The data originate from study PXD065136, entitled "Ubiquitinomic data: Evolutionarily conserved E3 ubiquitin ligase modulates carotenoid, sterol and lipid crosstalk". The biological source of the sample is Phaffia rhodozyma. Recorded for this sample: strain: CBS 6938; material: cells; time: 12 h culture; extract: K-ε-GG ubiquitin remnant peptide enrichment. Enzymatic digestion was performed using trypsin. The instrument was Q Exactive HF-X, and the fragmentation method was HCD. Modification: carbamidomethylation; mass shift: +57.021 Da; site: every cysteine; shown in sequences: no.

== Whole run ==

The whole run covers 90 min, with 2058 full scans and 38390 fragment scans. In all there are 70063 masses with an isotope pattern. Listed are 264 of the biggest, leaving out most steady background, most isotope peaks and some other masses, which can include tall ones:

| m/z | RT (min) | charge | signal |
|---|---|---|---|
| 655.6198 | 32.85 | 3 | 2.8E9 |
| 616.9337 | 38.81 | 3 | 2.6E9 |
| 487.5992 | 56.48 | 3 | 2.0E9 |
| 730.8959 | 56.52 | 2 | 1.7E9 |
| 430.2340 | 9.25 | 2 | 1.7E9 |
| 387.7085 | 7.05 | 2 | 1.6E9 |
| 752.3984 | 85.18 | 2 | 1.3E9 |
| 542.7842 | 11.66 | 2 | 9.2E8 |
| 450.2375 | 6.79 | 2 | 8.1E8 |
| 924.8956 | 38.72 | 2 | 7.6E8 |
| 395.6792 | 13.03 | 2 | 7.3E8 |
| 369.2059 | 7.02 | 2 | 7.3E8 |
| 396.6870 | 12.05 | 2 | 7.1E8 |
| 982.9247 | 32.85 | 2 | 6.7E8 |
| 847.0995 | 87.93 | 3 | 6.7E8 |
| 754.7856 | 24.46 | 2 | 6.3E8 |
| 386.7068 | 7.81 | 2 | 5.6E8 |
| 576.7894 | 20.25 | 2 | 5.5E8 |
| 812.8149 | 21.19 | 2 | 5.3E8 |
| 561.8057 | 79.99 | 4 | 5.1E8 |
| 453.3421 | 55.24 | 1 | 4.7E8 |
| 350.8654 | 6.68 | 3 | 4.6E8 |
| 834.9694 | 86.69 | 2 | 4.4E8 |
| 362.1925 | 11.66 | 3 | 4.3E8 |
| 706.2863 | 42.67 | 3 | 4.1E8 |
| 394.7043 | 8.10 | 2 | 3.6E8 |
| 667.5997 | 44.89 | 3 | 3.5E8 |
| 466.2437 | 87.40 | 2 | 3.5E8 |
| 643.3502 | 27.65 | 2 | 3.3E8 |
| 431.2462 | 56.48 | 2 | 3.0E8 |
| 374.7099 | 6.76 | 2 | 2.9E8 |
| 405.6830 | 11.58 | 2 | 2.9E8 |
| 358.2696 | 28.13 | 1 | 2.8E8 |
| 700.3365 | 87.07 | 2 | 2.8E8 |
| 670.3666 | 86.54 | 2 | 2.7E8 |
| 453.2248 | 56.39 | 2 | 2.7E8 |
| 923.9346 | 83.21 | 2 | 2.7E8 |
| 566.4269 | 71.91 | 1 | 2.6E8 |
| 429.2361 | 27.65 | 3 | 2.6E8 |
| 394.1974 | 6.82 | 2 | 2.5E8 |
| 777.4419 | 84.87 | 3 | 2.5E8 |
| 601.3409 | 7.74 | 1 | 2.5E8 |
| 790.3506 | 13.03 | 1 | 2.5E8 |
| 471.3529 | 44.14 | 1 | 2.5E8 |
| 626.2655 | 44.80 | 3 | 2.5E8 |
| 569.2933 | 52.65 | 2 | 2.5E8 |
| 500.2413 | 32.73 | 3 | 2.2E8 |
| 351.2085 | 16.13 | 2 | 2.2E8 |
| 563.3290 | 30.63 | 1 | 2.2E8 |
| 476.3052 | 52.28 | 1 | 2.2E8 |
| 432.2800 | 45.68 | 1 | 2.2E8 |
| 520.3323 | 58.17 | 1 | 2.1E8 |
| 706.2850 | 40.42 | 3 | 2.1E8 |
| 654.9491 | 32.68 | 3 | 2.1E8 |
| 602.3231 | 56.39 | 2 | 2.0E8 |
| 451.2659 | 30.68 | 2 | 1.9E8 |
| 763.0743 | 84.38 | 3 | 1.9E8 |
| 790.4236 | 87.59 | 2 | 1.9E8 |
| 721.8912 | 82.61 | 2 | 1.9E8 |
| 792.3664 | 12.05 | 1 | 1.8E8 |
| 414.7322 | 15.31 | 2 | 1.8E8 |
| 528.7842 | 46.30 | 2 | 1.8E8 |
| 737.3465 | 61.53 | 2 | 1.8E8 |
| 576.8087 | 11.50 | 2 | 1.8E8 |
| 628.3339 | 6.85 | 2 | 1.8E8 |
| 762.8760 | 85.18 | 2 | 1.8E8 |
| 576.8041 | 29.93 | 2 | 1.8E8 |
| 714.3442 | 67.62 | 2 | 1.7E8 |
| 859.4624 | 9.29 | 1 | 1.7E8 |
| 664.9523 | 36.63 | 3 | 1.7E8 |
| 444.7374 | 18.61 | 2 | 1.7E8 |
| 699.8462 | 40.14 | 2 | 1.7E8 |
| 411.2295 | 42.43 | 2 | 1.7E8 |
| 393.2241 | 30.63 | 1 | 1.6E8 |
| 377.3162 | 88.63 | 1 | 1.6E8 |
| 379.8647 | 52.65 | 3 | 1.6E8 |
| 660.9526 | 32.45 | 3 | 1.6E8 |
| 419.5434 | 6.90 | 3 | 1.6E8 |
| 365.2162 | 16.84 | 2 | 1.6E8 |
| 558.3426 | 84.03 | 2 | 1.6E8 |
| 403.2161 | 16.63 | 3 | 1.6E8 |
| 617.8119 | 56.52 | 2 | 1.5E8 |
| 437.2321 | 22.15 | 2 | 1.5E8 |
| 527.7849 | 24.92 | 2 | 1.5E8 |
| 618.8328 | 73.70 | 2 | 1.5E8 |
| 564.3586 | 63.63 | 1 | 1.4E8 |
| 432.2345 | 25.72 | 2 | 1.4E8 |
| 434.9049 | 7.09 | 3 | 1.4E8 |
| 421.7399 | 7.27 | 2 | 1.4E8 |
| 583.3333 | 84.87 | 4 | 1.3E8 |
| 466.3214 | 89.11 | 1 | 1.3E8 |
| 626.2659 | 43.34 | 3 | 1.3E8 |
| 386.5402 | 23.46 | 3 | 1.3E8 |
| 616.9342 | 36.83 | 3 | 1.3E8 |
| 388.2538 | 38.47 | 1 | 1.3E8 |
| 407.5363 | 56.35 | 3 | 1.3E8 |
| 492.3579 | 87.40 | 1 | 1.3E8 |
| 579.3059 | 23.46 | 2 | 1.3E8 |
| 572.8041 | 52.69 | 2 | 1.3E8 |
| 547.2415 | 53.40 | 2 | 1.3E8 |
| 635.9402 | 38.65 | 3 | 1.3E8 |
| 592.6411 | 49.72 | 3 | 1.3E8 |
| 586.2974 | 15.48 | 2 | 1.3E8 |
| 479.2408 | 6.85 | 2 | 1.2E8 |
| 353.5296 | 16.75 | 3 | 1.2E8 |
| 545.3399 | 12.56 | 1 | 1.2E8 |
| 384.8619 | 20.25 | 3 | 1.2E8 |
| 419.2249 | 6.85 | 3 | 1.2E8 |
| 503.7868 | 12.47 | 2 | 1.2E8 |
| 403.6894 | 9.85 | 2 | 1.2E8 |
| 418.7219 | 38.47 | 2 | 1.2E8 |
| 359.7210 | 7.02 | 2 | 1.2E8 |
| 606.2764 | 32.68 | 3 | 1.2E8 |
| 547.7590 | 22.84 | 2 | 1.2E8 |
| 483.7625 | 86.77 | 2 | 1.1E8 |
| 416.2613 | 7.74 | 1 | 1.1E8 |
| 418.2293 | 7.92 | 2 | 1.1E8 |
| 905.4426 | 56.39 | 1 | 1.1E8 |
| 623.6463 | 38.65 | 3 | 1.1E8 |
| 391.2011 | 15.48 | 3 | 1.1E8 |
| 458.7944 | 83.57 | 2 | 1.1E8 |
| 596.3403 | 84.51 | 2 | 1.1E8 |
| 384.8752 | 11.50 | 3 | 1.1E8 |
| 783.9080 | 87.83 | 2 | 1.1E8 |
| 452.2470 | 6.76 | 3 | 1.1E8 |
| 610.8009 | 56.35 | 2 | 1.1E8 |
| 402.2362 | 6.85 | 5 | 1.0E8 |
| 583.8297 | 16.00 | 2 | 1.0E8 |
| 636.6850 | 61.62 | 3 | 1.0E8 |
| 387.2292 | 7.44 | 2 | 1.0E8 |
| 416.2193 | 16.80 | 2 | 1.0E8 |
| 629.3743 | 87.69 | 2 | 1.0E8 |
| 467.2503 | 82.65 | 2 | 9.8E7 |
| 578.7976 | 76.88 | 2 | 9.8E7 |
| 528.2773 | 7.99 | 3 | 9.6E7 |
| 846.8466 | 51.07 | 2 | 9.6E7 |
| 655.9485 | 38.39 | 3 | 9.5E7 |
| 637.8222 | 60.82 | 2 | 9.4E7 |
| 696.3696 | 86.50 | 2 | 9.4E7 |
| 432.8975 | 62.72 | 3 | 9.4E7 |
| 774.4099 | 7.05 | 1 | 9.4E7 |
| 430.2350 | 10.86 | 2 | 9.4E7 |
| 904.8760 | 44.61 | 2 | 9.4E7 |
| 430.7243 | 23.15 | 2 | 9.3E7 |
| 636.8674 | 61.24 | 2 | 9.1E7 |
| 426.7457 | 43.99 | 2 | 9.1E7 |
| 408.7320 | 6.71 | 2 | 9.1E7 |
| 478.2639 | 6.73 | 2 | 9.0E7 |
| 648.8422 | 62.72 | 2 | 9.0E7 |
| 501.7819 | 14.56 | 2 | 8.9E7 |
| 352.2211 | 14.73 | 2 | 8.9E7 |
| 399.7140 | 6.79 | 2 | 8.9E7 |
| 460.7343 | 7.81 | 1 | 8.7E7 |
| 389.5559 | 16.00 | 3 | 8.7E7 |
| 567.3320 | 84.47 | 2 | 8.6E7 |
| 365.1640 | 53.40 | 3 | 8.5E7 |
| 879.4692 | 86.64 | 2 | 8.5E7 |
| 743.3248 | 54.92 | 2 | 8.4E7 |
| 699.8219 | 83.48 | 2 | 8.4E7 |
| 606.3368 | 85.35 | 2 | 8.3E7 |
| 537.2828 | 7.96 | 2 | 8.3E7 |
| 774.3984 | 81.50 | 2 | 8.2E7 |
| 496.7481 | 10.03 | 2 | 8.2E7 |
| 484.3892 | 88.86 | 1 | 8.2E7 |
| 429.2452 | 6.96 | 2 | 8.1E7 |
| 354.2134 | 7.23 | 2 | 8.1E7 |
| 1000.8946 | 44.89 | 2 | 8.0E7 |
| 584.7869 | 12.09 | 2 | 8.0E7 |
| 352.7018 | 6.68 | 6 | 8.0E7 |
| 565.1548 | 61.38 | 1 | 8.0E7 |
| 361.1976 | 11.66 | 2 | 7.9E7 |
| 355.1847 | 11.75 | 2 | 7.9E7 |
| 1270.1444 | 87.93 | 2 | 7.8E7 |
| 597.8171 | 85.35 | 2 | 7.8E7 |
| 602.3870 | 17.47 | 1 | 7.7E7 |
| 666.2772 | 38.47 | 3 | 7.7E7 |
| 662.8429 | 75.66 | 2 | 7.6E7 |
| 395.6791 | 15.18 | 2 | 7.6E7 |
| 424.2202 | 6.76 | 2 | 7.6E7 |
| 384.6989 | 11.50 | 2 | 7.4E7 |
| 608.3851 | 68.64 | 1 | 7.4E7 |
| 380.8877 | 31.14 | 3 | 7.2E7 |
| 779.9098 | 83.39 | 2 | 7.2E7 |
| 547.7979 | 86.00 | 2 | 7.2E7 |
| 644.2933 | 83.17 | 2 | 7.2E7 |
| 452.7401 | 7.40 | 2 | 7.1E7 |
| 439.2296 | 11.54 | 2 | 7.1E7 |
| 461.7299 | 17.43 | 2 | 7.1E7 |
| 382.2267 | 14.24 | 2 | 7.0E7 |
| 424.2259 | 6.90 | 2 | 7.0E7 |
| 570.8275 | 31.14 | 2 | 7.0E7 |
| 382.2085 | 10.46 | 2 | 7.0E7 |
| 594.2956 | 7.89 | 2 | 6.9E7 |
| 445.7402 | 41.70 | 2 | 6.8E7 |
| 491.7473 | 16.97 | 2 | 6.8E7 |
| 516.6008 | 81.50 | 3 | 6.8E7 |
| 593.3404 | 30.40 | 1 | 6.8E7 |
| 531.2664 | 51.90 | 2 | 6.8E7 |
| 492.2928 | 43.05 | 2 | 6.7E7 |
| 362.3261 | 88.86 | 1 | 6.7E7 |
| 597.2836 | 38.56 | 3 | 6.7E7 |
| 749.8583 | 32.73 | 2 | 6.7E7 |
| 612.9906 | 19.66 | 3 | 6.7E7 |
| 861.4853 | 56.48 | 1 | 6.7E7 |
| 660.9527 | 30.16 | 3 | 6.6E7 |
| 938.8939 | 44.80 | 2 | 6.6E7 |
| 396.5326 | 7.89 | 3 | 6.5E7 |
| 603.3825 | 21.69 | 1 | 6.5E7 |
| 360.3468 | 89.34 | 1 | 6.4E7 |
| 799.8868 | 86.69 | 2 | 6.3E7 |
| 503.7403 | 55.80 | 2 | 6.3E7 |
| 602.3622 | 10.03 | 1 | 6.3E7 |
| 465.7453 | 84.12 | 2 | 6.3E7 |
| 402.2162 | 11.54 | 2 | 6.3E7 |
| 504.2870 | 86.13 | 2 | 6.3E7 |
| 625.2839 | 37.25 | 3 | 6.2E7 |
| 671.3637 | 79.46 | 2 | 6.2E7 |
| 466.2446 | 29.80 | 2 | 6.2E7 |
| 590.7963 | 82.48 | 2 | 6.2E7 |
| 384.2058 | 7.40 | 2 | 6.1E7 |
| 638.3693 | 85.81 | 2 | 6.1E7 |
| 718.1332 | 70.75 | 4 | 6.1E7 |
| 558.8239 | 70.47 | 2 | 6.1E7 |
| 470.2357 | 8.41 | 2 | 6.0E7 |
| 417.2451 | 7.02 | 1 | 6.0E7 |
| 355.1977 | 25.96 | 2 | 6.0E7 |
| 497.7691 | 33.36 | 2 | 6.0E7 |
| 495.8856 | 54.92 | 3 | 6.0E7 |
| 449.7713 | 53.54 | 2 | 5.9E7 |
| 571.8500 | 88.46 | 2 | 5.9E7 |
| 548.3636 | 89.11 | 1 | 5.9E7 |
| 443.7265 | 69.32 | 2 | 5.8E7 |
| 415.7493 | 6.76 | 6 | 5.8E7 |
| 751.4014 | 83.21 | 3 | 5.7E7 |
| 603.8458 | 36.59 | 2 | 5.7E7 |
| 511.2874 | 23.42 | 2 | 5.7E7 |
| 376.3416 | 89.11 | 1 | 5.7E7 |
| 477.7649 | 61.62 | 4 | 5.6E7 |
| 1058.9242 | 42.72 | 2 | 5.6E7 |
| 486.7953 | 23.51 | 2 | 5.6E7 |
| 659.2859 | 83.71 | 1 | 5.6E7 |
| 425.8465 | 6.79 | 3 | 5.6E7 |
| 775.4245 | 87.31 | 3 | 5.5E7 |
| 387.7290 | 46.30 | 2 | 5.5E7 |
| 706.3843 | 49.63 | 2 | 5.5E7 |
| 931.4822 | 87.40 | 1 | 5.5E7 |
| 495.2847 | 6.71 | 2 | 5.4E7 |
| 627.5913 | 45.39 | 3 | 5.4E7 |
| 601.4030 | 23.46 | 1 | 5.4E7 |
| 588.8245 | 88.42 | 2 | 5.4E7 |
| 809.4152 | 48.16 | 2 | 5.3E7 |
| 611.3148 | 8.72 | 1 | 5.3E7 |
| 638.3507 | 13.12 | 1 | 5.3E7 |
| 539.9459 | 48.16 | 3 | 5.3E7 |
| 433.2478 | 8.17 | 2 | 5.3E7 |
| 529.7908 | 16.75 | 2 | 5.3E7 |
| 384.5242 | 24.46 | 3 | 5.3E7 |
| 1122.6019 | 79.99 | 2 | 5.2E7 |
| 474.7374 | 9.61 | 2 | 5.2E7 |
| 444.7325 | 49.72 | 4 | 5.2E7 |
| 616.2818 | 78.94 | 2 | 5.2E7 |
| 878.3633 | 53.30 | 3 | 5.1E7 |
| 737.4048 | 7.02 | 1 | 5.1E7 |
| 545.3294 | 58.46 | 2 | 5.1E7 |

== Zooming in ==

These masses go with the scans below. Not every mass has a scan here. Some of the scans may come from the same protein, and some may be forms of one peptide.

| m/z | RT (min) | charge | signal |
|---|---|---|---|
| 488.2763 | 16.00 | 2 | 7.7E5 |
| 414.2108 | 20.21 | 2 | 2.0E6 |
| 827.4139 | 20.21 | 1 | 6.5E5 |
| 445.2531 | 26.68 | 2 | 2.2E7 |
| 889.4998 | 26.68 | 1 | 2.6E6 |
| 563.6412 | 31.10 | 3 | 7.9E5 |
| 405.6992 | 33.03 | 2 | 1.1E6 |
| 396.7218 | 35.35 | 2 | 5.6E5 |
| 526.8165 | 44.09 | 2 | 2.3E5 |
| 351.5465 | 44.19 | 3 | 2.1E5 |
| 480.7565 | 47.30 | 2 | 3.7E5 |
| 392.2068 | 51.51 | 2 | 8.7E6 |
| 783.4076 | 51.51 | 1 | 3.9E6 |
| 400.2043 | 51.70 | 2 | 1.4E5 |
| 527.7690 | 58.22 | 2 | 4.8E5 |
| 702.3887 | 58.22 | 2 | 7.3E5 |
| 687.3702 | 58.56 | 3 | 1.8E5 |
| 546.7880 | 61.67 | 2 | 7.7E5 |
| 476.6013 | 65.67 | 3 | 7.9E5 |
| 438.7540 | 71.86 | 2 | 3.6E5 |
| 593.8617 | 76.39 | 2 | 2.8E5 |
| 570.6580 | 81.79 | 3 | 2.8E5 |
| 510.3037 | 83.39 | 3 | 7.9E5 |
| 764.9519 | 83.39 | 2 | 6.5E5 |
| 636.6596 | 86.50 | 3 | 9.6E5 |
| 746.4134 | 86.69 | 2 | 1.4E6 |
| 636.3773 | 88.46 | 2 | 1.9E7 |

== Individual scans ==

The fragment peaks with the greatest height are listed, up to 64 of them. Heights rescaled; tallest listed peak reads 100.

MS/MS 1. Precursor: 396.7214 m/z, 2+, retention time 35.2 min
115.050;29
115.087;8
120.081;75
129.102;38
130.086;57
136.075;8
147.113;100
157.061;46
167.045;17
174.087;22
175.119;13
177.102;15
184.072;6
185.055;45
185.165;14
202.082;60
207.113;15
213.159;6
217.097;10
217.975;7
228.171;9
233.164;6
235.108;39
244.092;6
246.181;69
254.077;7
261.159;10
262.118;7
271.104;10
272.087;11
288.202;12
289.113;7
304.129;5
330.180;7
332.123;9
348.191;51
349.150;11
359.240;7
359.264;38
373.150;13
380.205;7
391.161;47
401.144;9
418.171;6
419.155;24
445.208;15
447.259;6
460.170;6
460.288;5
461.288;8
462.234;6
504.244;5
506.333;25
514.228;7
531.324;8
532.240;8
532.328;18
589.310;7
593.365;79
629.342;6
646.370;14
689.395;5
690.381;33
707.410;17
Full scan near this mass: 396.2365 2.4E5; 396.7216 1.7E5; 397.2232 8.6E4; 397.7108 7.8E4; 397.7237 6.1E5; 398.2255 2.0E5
Candidate: FNATALR
Estimated confidence: fairly confident, 90%
Source protein: Probable het-c2 protein (A0A0F7SK21, Phaffia rhodozyma)
Interpreted peaks: y1 = 175.119; y2 = 288.202; y3 = 359.240; y4 = 460.288; y5 = 531.324; b2 = 262.118; Imm-F = 120.081

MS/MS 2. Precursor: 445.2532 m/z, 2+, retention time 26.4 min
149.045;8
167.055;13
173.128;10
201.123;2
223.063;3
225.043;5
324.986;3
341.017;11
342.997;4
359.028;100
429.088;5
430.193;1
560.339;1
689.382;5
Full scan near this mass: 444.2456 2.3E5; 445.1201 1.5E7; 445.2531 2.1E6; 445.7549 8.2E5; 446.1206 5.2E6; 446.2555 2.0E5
Candidate: TVESNVLK
Estimated confidence: fairly confident, 90%
Source protein: ATP synthase subunit 4 (A0A0F7SI46, Phaffia rhodozyma)
Interpreted peaks: y5 = 560.339; y6 = 689.382; b2 = 201.123; a2 = 173.128

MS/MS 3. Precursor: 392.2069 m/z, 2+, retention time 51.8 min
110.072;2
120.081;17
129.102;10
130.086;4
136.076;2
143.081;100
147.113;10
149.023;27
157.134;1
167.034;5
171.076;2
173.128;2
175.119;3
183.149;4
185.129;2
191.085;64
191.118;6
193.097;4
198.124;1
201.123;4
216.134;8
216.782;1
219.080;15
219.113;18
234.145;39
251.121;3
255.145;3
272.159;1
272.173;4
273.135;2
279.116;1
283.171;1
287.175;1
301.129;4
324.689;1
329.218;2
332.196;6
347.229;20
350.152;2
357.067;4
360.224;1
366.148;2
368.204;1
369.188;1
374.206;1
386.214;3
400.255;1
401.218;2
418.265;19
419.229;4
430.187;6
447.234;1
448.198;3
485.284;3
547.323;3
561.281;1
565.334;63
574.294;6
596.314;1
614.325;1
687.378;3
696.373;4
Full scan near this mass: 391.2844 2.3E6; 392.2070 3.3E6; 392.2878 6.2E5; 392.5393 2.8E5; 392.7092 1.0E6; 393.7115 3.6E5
Candidate: SMFALSK
Estimated confidence: confident, 99%
Source protein: ATP synthase subunit 4 (A0A0F7SI46, Phaffia rhodozyma)
Interpreted peaks: y1 = 147.113; y2 = 234.145; y3 = 347.229; y4 = 418.265; y5 = 565.334; y5++ = 283.171; y6 = 696.373; b2 = 219.080; b3 = 366.148; y1-H2O = 129.102; y1-NH3 = 130.086; y2-H2O = 216.134; y3-H2O = 329.218; y4-H2O = 400.255; y4-NH3++ = 201.123; y5-H2O = 547.323; a2 = 191.085; AL-CO internal = 157.134; AL internal = 185.129; FA-CO internal = 191.118; FA internal = 219.113; MF-CO internal = 251.121; ALS internal = 272.159; MF internal = 279.116; FAL internal = 332.196; MFA internal = 350.152; FALS internal = 419.229; Imm-F = 120.081

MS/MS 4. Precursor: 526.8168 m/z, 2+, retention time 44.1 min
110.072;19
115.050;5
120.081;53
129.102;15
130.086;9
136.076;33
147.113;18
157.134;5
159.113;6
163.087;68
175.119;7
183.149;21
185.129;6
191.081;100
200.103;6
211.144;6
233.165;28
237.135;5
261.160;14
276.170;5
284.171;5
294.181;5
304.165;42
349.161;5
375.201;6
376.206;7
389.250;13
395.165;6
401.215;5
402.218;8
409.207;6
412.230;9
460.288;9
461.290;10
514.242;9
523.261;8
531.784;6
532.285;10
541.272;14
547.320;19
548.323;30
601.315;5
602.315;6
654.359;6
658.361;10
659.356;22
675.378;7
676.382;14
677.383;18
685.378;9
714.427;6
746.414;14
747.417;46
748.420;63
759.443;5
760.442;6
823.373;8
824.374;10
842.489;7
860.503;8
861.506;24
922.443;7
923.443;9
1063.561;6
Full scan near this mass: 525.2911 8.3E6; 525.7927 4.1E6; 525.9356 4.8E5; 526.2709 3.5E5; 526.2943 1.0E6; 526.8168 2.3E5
Candidate: PIQHIVAFK
Estimated confidence: confident, 99%
Source protein: Stress responsive alpha-beta barrel (A0A0F7SWH8, Phaffia rhodozyma)
Interpreted peaks: y1 = 147.113; y2 = 294.181; y6 = 714.427; y7 = 842.489; b2 = 211.144; y1-H2O = 129.102; y1-NH3 = 130.086; y2-H2O = 276.170; a2 = 183.149; Imm-H = 110.072; Imm-F = 120.081
Probable co-eluting peptide: GGYVHPPDVIEAGHK (3+, m/z 525.94): b2 = 115.050; y2 = 284.171; y4 = 412.230; b5 = 514.242; y5 = 541.272; y6 = 654.359; b8 = 823.373; b9 = 922.443

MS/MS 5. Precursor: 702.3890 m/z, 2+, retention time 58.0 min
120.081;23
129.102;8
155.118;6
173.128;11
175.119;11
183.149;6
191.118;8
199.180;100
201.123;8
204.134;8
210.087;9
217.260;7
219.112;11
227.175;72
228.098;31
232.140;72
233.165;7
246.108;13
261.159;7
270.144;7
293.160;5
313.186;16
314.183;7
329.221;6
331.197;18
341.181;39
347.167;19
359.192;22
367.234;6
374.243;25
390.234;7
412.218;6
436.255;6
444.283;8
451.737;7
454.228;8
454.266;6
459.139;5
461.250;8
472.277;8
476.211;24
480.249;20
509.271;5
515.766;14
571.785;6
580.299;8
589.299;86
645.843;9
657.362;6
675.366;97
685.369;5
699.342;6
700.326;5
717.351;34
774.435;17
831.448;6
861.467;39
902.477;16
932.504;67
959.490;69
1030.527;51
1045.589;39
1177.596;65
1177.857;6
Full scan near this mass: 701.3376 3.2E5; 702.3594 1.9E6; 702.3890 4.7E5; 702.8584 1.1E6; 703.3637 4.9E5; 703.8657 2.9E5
Candidate: ASSIIASVPSTSVGK
Estimated confidence: confident, 99%
Source protein: ATP synthase subunit 4 (A0A0F7SI46, Phaffia rhodozyma)
Interpreted peaks: y2 = 204.134; y4 = 390.234; y7 = 675.366; y8 = 774.435; y9 = 861.467; y10 = 932.504; y11 = 1045.589; b3 = 246.108; b4 = 359.192; b5 = 472.277; y1-H2O = 129.102; y7-H2O = 657.362; b3-H2O = 228.098; b4-H2O = 341.181; b5-H2O = 454.266; a4 = 331.197; a5 = 444.283

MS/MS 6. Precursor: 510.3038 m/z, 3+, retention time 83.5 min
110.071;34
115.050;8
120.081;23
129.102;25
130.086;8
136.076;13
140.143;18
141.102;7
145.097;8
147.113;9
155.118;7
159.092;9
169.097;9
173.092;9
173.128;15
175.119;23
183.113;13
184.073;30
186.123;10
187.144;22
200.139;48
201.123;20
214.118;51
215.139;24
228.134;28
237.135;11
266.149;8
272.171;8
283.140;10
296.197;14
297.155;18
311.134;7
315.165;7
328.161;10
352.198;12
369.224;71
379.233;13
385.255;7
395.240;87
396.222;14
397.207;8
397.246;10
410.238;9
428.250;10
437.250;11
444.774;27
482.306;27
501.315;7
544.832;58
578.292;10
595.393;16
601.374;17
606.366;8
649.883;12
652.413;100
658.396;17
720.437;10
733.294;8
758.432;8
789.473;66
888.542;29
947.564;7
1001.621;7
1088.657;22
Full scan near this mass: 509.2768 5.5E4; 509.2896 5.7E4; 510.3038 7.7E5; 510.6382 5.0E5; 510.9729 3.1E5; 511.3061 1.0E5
Candidate: GGVNISIVHGLLPPR
Estimated confidence: confident, 99%
Source protein: coproporphyrinogen oxidase (A0A0F7SFF8, Phaffia rhodozyma)
Interpreted peaks: y1 = 175.119; y2 = 272.171; y3 = 369.224; y4 = 482.306; y5 = 595.393; y6 = 652.413; y7 = 789.473; y7++ = 395.240; y8 = 888.542; y8++ = 444.774; y9 = 1001.621; y9++ = 501.315; y10 = 1088.657; y10++ = 544.832; y11++ = 601.374; y12++ = 658.396; b2 = 115.050; b3 = 214.118; b4 = 328.161; y3-NH3 = 352.198; y12-NH3++ = 649.883; b4-NH3 = 311.134; a3 = 186.123; IS-CO internal = 173.128; IS-H2O internal = 183.113; NI-CO internal = 200.139; IS internal = 201.123; NI internal = 228.134; VH internal = 237.135; NIS-H2O internal = 297.155; NIS internal = 315.165; NISI internal = 428.250; SIVH internal = 437.250; Imm-H = 110.071

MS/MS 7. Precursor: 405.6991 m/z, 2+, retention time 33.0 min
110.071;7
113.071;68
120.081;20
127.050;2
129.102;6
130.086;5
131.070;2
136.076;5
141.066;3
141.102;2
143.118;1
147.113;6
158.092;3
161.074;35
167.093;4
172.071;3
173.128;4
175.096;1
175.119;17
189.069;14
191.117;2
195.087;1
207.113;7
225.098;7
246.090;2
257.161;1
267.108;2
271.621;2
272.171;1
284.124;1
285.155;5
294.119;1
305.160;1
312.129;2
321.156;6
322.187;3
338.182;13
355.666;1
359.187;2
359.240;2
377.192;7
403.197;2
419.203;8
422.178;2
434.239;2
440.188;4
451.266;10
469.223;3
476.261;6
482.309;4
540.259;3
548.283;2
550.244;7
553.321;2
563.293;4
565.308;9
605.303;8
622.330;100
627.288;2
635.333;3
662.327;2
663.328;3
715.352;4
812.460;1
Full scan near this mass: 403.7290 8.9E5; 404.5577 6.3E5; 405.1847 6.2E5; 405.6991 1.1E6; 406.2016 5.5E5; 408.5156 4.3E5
Candidate: GMGNLYR
Estimated confidence: confident, 99%
Source protein: Phosphatidate phosphatase APP1 catalytic domain-containing protein (A0A0F7SG16, Phaffia rhodozyma)
Interpreted peaks: y1 = 175.119; y2 = 338.182; y3 = 451.266; y4 = 565.308; y5 = 622.330; y6++ = 377.192; b2 = 189.069; b3 = 246.090; y1-NH3 = 158.092; y2-NH3 = 321.156; y3-NH3 = 434.239; y4-NH3 = 548.283; y5-NH3 = 605.303; a2 = 161.074; GN internal = 172.071; GNL internal = 285.155; Imm-Y = 136.076

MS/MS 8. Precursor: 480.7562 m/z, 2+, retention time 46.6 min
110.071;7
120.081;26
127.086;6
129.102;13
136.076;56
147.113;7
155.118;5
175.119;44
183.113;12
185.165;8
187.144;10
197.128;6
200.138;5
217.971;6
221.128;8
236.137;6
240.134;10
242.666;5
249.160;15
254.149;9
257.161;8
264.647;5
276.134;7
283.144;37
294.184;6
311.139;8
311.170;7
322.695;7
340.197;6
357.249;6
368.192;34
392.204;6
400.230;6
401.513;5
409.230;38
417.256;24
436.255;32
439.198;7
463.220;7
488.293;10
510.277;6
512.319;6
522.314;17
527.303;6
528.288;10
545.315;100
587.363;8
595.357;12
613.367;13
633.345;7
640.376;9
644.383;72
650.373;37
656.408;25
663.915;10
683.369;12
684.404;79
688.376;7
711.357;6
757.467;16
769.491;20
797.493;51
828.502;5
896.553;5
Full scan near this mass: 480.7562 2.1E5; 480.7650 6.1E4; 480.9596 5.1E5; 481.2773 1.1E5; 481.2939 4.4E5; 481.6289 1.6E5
Candidate: YFQLPHR
Estimated confidence: fairly confident, 90%
Source protein: coproporphyrinogen oxidase (A0A0F7SFF8, Phaffia rhodozyma)
Interpreted peaks: y1 = 175.119; y3 = 409.230; y4 = 522.314; y5 = 650.373; b2 = 311.139; b3 = 439.198; y3-NH3 = 392.204; y5-NH3 = 633.345; a2 = 283.144; Imm-H = 110.071; Imm-F = 120.081; Imm-Y = 136.076

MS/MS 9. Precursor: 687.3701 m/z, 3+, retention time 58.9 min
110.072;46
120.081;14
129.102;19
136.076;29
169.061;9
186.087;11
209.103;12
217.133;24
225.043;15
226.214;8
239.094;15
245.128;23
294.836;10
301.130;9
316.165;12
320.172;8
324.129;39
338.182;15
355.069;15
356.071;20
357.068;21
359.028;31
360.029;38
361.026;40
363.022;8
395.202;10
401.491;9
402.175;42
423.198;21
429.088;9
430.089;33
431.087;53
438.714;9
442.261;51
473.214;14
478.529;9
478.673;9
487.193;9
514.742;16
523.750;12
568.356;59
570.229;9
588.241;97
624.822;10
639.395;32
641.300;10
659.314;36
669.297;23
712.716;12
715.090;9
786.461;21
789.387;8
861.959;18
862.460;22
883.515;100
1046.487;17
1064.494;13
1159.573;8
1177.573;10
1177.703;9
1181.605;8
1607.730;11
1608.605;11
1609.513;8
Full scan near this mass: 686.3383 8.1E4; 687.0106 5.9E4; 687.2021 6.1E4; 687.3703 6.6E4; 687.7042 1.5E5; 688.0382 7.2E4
Candidate: SLHPPEQSSTLPFAPARPK
Estimated confidence: fairly confident, 90%
Source protein: 3-methyl-2-oxobutanoate hydroxymethyltransferase (A0A0F7SLJ6, Phaffia rhodozyma)
Interpreted peaks: y5 = 568.356; y6 = 639.395; y7 = 786.461; y8 = 883.515; y8++ = 442.261; y16++ = 861.959; b3 = 338.182; b7 = 789.387; b7++ = 395.202; b8++ = 438.714; b10 = 1064.494; b11 = 1177.573; y1-H2O = 129.102; b3-H2O = 320.172; b10-H2O = 1046.487; b10-H2O++ = 523.750; b11-H2O = 1159.573; PFA internal = 316.165; Imm-H = 110.072; Imm-F = 120.081; y16++ isotope = 862.460

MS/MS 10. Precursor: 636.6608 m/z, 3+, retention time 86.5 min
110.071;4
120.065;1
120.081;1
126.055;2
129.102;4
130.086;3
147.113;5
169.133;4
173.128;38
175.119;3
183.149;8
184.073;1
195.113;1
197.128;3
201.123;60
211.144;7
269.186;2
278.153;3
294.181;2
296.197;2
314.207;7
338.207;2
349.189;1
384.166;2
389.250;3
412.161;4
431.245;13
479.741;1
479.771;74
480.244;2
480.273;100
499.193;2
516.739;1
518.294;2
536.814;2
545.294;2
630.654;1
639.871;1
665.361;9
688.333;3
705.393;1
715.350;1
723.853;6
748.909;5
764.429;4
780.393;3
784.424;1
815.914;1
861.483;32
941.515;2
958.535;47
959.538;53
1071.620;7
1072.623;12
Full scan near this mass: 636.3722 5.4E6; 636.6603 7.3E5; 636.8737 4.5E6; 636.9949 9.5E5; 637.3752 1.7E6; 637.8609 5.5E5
Candidate: (pyro)-QYHSMFVRPVFALAMK
Estimated confidence: fairly confident, 90%
Source protein: Probable het-c2 protein (A0A0F7SK21, Phaffia rhodozyma)
Interpreted peaks: y1 = 147.113; y2 = 278.153; y3 = 349.189; y11++ = 639.871; y12++ = 705.393; y13++ = 748.909; y14+++ = 545.294; b3 = 412.161; b4 = 499.193; b8++ = 516.739; b11++ = 688.333; b12++ = 723.853; b13++ = 780.393; b14++ = 815.914; y1-H2O = 129.102; y1-NH3 = 130.086; a3 = 384.166; precursor-H2O+++ = 630.654; Imm-H = 110.071; Imm-F = 120.081
Probable co-eluting peptide: TVLPPVFETLR (2+, m/z 636.37): y1 = 175.119; b2 = 201.123; b3 = 314.207; y3 = 389.250; y4 = 518.294; y5 = 665.361; y6 = 764.429; y7 = 861.483; y8 = 958.535; y9 = 1071.620

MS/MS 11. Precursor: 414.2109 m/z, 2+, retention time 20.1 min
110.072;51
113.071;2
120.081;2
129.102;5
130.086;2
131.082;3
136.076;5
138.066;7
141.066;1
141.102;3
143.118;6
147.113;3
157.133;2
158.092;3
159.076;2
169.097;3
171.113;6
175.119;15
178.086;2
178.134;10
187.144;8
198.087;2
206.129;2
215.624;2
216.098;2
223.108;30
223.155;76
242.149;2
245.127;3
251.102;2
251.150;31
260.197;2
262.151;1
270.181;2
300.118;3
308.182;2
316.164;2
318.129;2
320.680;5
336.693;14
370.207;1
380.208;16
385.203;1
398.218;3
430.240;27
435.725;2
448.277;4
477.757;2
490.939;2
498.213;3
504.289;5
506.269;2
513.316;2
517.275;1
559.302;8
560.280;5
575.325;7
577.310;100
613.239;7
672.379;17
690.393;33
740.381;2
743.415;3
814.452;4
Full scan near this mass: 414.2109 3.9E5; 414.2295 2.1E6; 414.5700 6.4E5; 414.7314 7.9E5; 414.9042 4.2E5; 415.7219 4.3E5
Candidate: SYESTLK
Estimated confidence: confident, 98%
Source protein: Probable het-c2 protein (A0A0F7SK21, Phaffia rhodozyma)
Interpreted peaks: y1 = 147.113; y2 = 260.197; y4 = 448.277; y6 = 740.381; b2 = 251.102; y1-H2O = 129.102; y1-NH3 = 130.086; a2 = 223.108; EST-H2O internal = 300.118; EST internal = 318.129; Imm-Y = 136.076
Probable co-eluting peptide: HIFPASR (2+, m/z 414.23): y1 = 175.119; b2 = 251.150; y2 = 262.151; b3 = 398.218; y4 = 430.240; y5 = 577.310; y6 = 690.393

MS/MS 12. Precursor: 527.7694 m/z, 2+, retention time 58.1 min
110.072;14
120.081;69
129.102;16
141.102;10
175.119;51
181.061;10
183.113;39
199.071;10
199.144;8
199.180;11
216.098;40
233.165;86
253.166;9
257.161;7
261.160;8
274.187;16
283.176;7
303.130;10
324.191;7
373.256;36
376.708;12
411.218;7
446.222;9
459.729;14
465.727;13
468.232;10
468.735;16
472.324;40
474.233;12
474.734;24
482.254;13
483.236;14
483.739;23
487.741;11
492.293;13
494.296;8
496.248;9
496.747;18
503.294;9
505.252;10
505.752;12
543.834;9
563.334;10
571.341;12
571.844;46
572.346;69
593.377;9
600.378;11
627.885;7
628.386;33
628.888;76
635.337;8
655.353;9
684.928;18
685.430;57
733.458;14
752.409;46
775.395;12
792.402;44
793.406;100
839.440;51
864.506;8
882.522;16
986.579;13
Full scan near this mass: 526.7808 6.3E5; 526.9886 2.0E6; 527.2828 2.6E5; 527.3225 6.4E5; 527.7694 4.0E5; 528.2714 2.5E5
Candidate: SQSPYFGLR
Estimated confidence: confident, 99%
Source protein: S-adenosyl-L-methionine-dependent methyltransferase (A0A0F7SUN1, Phaffia rhodozyma)
Interpreted peaks: y1 = 175.119; y4 = 492.293; y5 = 655.353; y6 = 752.409; y6++ = 376.708; y7 = 839.440; b2 = 216.098; b3 = 303.130; y7-H2O++ = 411.218; b2-NH3 = 199.071; Imm-F = 120.081

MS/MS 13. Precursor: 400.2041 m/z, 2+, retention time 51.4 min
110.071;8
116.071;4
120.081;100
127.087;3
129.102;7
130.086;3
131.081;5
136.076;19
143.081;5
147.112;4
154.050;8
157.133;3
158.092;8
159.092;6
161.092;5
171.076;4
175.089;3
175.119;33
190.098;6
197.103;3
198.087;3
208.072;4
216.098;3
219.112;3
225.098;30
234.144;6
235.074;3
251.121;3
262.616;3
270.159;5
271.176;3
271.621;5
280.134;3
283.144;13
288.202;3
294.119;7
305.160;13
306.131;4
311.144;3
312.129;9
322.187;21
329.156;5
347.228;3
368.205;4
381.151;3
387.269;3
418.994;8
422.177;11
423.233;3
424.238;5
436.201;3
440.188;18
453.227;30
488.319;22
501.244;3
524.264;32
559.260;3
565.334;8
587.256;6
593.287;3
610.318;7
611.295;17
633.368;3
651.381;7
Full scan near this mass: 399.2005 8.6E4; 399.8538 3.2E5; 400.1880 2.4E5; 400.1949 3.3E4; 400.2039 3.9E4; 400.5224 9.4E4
Relative to scan 3, the neutral mass is about 15.99 Da heavier. Recurring here: scan 3's y1, y2, y3 and y5. Shifted by that mass: scan 3's b2 to 235.074.
Candidate: SM(ox)FALSK
Estimated confidence: fairly confident, 95%
Source protein: ATP synthase subunit 4 (A0A0F7SI46, Phaffia rhodozyma)
Interpreted peaks: y1 = 147.112; y2 = 234.144; y3 = 347.228; y5 = 565.334; b2 = 235.074; y1-H2O = 129.102; y1-NH3 = 130.086; b2-CH4SO = 171.076; precursor-CH4SO++ = 368.205; Imm-F = 120.081

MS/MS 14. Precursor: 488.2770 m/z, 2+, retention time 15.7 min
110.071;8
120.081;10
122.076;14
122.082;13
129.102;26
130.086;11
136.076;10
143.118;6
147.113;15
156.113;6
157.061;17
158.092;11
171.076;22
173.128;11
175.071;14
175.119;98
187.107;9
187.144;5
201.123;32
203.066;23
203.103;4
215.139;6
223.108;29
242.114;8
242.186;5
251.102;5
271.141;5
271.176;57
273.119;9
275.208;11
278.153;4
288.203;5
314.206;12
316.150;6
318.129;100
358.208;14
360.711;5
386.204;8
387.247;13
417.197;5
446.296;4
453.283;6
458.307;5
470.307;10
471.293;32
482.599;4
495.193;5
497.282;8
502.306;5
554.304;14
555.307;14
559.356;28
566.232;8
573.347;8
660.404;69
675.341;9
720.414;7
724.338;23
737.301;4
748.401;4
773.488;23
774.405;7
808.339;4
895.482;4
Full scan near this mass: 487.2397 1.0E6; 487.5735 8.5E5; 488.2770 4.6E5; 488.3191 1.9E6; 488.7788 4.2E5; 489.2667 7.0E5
Candidate: SDITGNIKK
Estimated confidence: confident, 99%
Source protein: Probable het-c2 protein (A0A0F7SK21, Phaffia rhodozyma)
Interpreted peaks: y1 = 147.113; y2 = 275.208; y5 = 559.356; y6 = 660.404; y7 = 773.488; y7++ = 387.247; b2 = 203.066; b3 = 316.150; b4 = 417.197; y1-H2O = 129.102; y1-NH3 = 130.086; a2 = 175.071; TGN internal = 273.119; ITGN internal = 386.204

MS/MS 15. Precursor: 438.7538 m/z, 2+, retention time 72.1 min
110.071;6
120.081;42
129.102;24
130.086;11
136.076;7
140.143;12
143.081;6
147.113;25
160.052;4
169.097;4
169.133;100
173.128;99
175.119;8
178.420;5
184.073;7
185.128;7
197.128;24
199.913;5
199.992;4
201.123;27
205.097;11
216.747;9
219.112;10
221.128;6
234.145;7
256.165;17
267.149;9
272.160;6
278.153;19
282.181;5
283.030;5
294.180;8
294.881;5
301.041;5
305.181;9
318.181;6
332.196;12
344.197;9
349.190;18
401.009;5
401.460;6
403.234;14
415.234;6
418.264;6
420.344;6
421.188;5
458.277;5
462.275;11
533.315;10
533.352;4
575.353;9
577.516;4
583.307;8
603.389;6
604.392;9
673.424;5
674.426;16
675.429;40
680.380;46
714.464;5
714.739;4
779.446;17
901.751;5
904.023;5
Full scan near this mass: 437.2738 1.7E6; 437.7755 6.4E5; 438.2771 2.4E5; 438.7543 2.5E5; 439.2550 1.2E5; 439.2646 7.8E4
Against scan 10, this peptide measures about 1031.47 Da lighter. Recurring here: scan 10's y1, y2 and y3.
Candidate: PVFALAMK
Estimated confidence: confident, 99%
Source protein: Probable het-c2 protein (A0A0F7SK21, Phaffia rhodozyma)
Interpreted peaks: y1 = 147.113; y2 = 278.153; y3 = 349.190; y4 = 462.275; y5 = 533.315; y6 = 680.380; y7 = 779.446; b2 = 197.128; b3 = 344.197; b4 = 415.234; y1-H2O = 129.102; y1-NH3 = 130.086; a2 = 169.133; ALA internal = 256.165; VFA internal = 318.181; FAL internal = 332.196; FALA internal = 403.234; Imm-F = 120.081

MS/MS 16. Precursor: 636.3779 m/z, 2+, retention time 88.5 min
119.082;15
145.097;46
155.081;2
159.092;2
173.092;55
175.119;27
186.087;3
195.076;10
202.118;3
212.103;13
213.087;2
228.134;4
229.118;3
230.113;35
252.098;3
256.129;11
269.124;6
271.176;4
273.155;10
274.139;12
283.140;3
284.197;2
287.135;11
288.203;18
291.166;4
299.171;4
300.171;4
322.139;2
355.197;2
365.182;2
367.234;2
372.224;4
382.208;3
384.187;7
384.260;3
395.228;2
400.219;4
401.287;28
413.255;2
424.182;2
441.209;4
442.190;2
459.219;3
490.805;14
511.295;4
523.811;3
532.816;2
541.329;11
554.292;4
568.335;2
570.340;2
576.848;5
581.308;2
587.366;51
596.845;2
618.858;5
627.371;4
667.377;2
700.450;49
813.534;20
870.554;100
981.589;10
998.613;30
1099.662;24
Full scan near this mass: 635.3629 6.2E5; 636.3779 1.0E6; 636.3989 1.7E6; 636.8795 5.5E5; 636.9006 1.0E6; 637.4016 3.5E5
Candidate: TATQGLLWLIR
Estimated confidence: confident, 99%
Source protein: Probable het-c2 protein (A0A0F7SK21, Phaffia rhodozyma)
Interpreted peaks: y1 = 175.119; y2 = 288.203; y3 = 401.287; y4 = 587.366; y5 = 700.450; y6 = 813.534; y7 = 870.554; y8 = 998.613; y9 = 1099.662; b2 = 173.092; b3 = 274.139; b5 = 459.219; y2-NH3 = 271.176; y3-NH3 = 384.260; y4-NH3 = 570.340; y8-NH3 = 981.589; y9-H2O++ = 541.329; y10-H2O++ = 576.848; b2-H2O = 155.081; b3-H2O = 256.129; b4-H2O = 384.187; b5-H2O = 441.209; b5-NH3 = 442.190; b6-H2O = 554.292; b7-H2O = 667.377; a2 = 145.097; precursor-H2O++ = 627.371; QG internal = 186.087; TQ-CO internal = 202.118; TQ-H2O internal = 212.103; TQ internal = 230.113; TQG-H2O internal = 269.124; GLL internal = 284.197; TQG internal = 287.135; QGL internal = 299.171; LW internal = 300.171; TQGL internal = 400.219; LLW internal = 413.255; Imm-W = 159.092

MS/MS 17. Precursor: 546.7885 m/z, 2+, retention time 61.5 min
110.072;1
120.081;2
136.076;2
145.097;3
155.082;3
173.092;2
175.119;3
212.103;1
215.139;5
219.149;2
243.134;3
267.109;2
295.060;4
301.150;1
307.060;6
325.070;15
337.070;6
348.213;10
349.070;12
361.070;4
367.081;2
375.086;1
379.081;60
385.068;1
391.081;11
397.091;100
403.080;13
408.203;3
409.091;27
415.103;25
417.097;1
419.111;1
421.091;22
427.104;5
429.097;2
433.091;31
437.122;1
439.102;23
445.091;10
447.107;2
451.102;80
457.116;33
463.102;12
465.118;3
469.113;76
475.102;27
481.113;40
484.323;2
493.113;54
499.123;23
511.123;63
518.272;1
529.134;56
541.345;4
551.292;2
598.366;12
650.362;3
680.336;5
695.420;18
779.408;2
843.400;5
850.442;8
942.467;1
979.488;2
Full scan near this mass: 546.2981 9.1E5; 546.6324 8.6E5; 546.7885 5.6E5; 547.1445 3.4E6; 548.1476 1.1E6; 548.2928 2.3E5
Candidate: LEAENFTLR
Estimated confidence: fairly confident, 90%
Source protein: ATP synthase subunit 4 (A0A0F7SI46, Phaffia rhodozyma)
Interpreted peaks: y1 = 175.119; y5 = 650.362; y6 = 779.408; y7 = 850.442; y8 = 979.488; b2 = 243.134; a2 = 215.139; Imm-F = 120.081

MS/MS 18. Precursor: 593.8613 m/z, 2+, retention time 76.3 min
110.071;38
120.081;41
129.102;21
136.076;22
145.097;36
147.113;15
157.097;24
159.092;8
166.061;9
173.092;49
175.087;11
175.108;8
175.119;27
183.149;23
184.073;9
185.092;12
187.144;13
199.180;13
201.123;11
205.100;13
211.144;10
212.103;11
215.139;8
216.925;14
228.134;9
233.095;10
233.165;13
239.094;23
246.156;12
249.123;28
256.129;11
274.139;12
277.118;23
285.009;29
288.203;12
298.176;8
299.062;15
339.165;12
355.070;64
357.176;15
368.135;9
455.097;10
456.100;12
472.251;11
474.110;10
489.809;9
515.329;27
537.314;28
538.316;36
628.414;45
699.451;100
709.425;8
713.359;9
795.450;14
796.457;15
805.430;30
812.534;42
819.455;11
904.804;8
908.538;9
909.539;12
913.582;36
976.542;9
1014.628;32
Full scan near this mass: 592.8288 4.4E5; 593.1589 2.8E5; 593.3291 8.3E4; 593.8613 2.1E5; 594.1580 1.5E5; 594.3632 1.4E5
Candidate: TATTLALQVIR
Estimated confidence: confident, 99%
Source protein: Uncharacterized conserved protein (A0A0F7SKS3, Phaffia rhodozyma)
Interpreted peaks: y1 = 175.119; y2 = 288.203; y4 = 515.329; y5 = 628.414; y6 = 699.451; y7 = 812.534; y8 = 913.582; y9 = 1014.628; b2 = 173.092; b3 = 274.139; b3-H2O = 256.129; b4-H2O = 357.176; a2 = 145.097

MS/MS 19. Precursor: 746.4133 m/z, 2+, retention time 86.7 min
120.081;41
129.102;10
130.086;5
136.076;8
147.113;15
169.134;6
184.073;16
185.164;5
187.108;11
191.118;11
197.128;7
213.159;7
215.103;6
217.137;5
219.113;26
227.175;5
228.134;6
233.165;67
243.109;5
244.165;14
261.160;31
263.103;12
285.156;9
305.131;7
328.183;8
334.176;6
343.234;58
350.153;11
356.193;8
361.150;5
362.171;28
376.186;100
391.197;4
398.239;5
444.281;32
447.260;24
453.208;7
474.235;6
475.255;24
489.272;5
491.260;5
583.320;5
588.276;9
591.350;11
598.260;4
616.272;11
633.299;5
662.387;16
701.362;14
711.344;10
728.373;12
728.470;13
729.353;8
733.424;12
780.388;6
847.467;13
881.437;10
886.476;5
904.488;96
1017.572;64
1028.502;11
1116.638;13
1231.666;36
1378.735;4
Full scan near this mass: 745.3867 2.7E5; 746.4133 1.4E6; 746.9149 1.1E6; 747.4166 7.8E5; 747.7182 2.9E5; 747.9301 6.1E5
Candidate: IFDVLGNAAFTPVK
Estimated confidence: confident, 99%
Source protein: Probable het-c2 protein (A0A0F7SK21, Phaffia rhodozyma)
Interpreted peaks: y1 = 147.113; y3 = 343.234; y4 = 444.281; y5 = 591.350; y6 = 662.387; y7 = 733.424; y8 = 847.467; y9 = 904.488; y10 = 1017.572; y11 = 1116.638; y12 = 1231.666; y13 = 1378.735; b2 = 261.160; b3 = 376.186; b4 = 475.255; y1-H2O = 129.102; y1-NH3 = 130.086; y9-H2O = 886.476; a2 = 233.165; a4 = 447.260; PV-CO internal = 169.134; VL-CO internal = 185.164; DV-CO internal = 187.108; AF-CO internal = 191.118; PV internal = 197.128; VL internal = 213.159; DV internal = 215.103; AF internal = 219.113; GNA internal = 243.109; FD internal = 263.103; LGN internal = 285.156; LGNA internal = 356.193; FDV internal = 362.171; AAFT internal = 391.197; Imm-F = 120.081

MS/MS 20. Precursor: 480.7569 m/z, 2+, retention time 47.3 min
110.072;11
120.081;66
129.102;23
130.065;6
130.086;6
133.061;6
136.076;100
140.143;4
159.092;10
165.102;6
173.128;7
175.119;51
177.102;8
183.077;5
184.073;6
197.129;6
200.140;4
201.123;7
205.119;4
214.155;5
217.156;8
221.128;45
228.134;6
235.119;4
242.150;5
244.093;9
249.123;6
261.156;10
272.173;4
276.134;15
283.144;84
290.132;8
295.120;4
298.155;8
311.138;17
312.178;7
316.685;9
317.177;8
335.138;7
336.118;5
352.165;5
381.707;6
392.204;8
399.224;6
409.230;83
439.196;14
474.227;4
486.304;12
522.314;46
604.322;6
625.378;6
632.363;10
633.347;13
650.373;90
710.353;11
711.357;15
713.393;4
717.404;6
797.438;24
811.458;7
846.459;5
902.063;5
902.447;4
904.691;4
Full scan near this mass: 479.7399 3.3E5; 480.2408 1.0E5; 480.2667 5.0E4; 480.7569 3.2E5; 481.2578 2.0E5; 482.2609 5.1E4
Same precursor as scan 8. The peaks in common include that scan's b2, b3, y1, y3, y4 and y5.
Candidate: YFQLPHR
Estimated confidence: confident, 99%
Source protein: coproporphyrinogen oxidase (A0A0F7SFF8, Phaffia rhodozyma)
Interpreted peaks: y1 = 175.119; y2 = 312.178; y3 = 409.230; y4 = 522.314; y5 = 650.373; y6 = 797.438; y6++ = 399.224; b2 = 311.138; b3 = 439.196; y3-NH3 = 392.204; y5-NH3 = 633.347; y5-NH3++ = 317.177; a2 = 283.144; QL-CO internal = 214.155; PH internal = 235.119; QL internal = 242.150; FQ internal = 276.134; Imm-H = 110.072; Imm-F = 120.081; Imm-Y = 136.076

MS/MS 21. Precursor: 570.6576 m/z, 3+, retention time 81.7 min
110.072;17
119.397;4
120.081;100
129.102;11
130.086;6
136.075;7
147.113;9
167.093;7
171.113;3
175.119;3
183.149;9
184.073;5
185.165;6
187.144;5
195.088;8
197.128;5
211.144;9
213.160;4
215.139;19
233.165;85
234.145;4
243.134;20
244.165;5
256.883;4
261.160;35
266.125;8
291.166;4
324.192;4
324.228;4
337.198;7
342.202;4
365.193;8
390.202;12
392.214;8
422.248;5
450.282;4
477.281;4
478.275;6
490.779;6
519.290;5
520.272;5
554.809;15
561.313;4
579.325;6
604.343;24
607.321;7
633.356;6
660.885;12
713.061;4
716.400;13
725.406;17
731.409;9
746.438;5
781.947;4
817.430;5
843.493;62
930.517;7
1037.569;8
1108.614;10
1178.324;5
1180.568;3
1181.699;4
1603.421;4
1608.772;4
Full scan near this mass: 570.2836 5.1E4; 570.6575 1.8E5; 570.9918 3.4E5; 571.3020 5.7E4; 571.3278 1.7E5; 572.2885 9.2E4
Candidate: FLEIVAGHPLLQTGSK
Estimated confidence: confident, 99%
Source protein: Sorting nexin-3 (A0A0F7SSN2, Phaffia rhodozyma)
Interpreted peaks: y1 = 147.113; y2 = 234.145; y3 = 291.166; y4 = 392.214; y5 = 520.272; y6 = 633.356; y7 = 746.438; y8 = 843.493; y8++ = 422.248; y9++ = 490.779; y10 = 1037.569; y10++ = 519.290; y11 = 1108.614; y11++ = 554.809; y12++ = 604.343; y13++ = 660.885; y14++ = 725.406; y15++ = 781.947; b2 = 261.160; b3 = 390.202; y1-H2O = 129.102; y1-NH3 = 130.086; y14-H2O++ = 716.400; a2 = 233.165; GH-CO internal = 167.093; VA internal = 171.113; PL-CO internal = 183.149; IV-CO internal = 185.165; GH internal = 195.088; PL internal = 211.144; IV internal = 213.160; LE-CO internal = 215.139; LE internal = 243.134; AGH internal = 266.125; EIV-H2O internal = 324.192; PLL internal = 324.228; EIV internal = 342.202; VAGH internal = 365.193; Imm-H = 110.072; Imm-F = 120.081

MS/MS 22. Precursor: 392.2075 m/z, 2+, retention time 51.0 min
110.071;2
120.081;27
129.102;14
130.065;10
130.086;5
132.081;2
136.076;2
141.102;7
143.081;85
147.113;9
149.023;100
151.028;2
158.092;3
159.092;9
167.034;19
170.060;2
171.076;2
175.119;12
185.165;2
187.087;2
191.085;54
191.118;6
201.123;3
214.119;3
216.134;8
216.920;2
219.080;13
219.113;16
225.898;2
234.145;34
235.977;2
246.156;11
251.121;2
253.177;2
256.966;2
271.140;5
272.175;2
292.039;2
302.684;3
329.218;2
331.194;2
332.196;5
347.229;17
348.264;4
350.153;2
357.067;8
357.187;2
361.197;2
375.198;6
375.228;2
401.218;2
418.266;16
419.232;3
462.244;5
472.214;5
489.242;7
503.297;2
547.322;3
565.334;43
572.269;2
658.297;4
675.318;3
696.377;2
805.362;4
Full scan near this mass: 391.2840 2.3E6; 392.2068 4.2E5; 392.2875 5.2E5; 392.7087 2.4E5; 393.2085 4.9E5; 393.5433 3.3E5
Same precursor as scan 3. Shared peaks include scan 3's b2, y1, y2, y3, y4, y5 and y6.
Candidate: SMFALSK
Estimated confidence: confident, 99%
Source protein: ATP synthase subunit 4 (A0A0F7SI46, Phaffia rhodozyma)
Interpreted peaks: y1 = 147.113; y2 = 234.145; y3 = 347.229; y4 = 418.266; y5 = 565.334; y6 = 696.377; b2 = 219.080; y1-H2O = 129.102; y1-NH3 = 130.086; y2-H2O = 216.134; y3-H2O = 329.218; y4-NH3++ = 201.123; y5-H2O = 547.322; a2 = 191.085; FAL internal = 332.196; MFA internal = 350.153; FALS internal = 419.232; Imm-F = 120.081

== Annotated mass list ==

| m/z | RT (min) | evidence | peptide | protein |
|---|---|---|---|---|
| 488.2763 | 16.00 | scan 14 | SDITGNIKK | Probable het-c2 protein (A0A0F7SK21) |
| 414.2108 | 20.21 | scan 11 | SYESTLK | Probable het-c2 protein (A0A0F7SK21) |
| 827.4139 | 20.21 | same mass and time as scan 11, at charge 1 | SYESTLK | Probable het-c2 protein (A0A0F7SK21) |
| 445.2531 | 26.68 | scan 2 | TVESNVLK | ATP synthase subunit 4 (A0A0F7SI46) |
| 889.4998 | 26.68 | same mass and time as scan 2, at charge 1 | TVESNVLK | ATP synthase subunit 4 (A0A0F7SI46) |
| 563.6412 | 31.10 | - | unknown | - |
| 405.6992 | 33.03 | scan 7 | GMGNLYR | Phosphatidate phosphatase APP1 catalytic domain-containing protein (A0A0F7SG16) |
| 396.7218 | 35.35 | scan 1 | FNATALR | Probable het-c2 protein (A0A0F7SK21) |
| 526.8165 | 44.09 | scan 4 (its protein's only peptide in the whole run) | PIQHIVAFK | Stress responsive alpha-beta barrel (A0A0F7SWH8) (rests on one peptide) |
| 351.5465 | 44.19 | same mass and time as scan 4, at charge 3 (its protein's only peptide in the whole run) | PIQHIVAFK | Stress responsive alpha-beta barrel (A0A0F7SWH8) (rests on one peptide) |
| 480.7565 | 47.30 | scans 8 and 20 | YFQLPHR | coproporphyrinogen oxidase (A0A0F7SFF8) |
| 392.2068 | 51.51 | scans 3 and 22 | SMFALSK | ATP synthase subunit 4 (A0A0F7SI46) |
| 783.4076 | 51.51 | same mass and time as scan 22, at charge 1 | SMFALSK | ATP synthase subunit 4 (A0A0F7SI46) |
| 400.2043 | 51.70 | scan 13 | SM(ox)FALSK | ATP synthase subunit 4 (A0A0F7SI46) |
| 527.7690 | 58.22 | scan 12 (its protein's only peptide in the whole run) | SQSPYFGLR | S-adenosyl-L-methionine-dependent methyltransferase (A0A0F7SUN1) (rests on one peptide) |
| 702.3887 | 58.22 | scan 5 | ASSIIASVPSTSVGK | ATP synthase subunit 4 (A0A0F7SI46) |
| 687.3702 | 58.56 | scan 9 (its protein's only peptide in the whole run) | SLHPPEQSSTLPFAPARPK | 3-methyl-2-oxobutanoate hydroxymethyltransferase (A0A0F7SLJ6) (rests on one peptide) |
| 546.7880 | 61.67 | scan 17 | LEAENFTLR | ATP synthase subunit 4 (A0A0F7SI46) |
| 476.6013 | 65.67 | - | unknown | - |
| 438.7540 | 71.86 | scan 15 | PVFALAMK | Probable het-c2 protein (A0A0F7SK21) |
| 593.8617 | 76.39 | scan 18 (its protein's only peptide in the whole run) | TATTLALQVIR | Uncharacterized conserved protein (A0A0F7SKS3) (rests on one peptide) |
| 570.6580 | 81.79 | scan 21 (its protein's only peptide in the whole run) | FLEIVAGHPLLQTGSK | Sorting nexin-3 (A0A0F7SSN2) (rests on one peptide) |
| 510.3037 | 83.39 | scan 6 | GGVNISIVHGLLPPR | coproporphyrinogen oxidase (A0A0F7SFF8) |
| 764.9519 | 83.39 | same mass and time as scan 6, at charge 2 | GGVNISIVHGLLPPR | coproporphyrinogen oxidase (A0A0F7SFF8) |
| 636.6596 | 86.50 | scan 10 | (pyro)-QYHSMFVRPVFALAMK | Probable het-c2 protein (A0A0F7SK21) |
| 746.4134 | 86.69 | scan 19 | IFDVLGNAAFTPVK | Probable het-c2 protein (A0A0F7SK21) |
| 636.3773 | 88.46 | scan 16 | TATQGLLWLIR | Probable het-c2 protein (A0A0F7SK21) |

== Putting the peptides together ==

- Scans 1, 10, 11, 14, 15, 16 and 19: 7 peptides of Probable het-c2 protein (A0A0F7SK21, Phaffia rhodozyma). These scans cover residues 38-60, 91-101, 105-111 and 128-150 of its 200 residues.
- Scans 2, 3, 5, 13, 17 and 22: 4 peptides of ATP synthase subunit 4 (A0A0F7SI46, Phaffia rhodozyma). These scans cover residues 40-54, 146-152, 157-165 and 199-206 of its 234 residues.
- Scans 6, 8 and 20: 2 peptides of coproporphyrinogen oxidase (A0A0F7SFF8, Phaffia rhodozyma). These scans cover residues 152-166 and 276-282 of its 426 residues.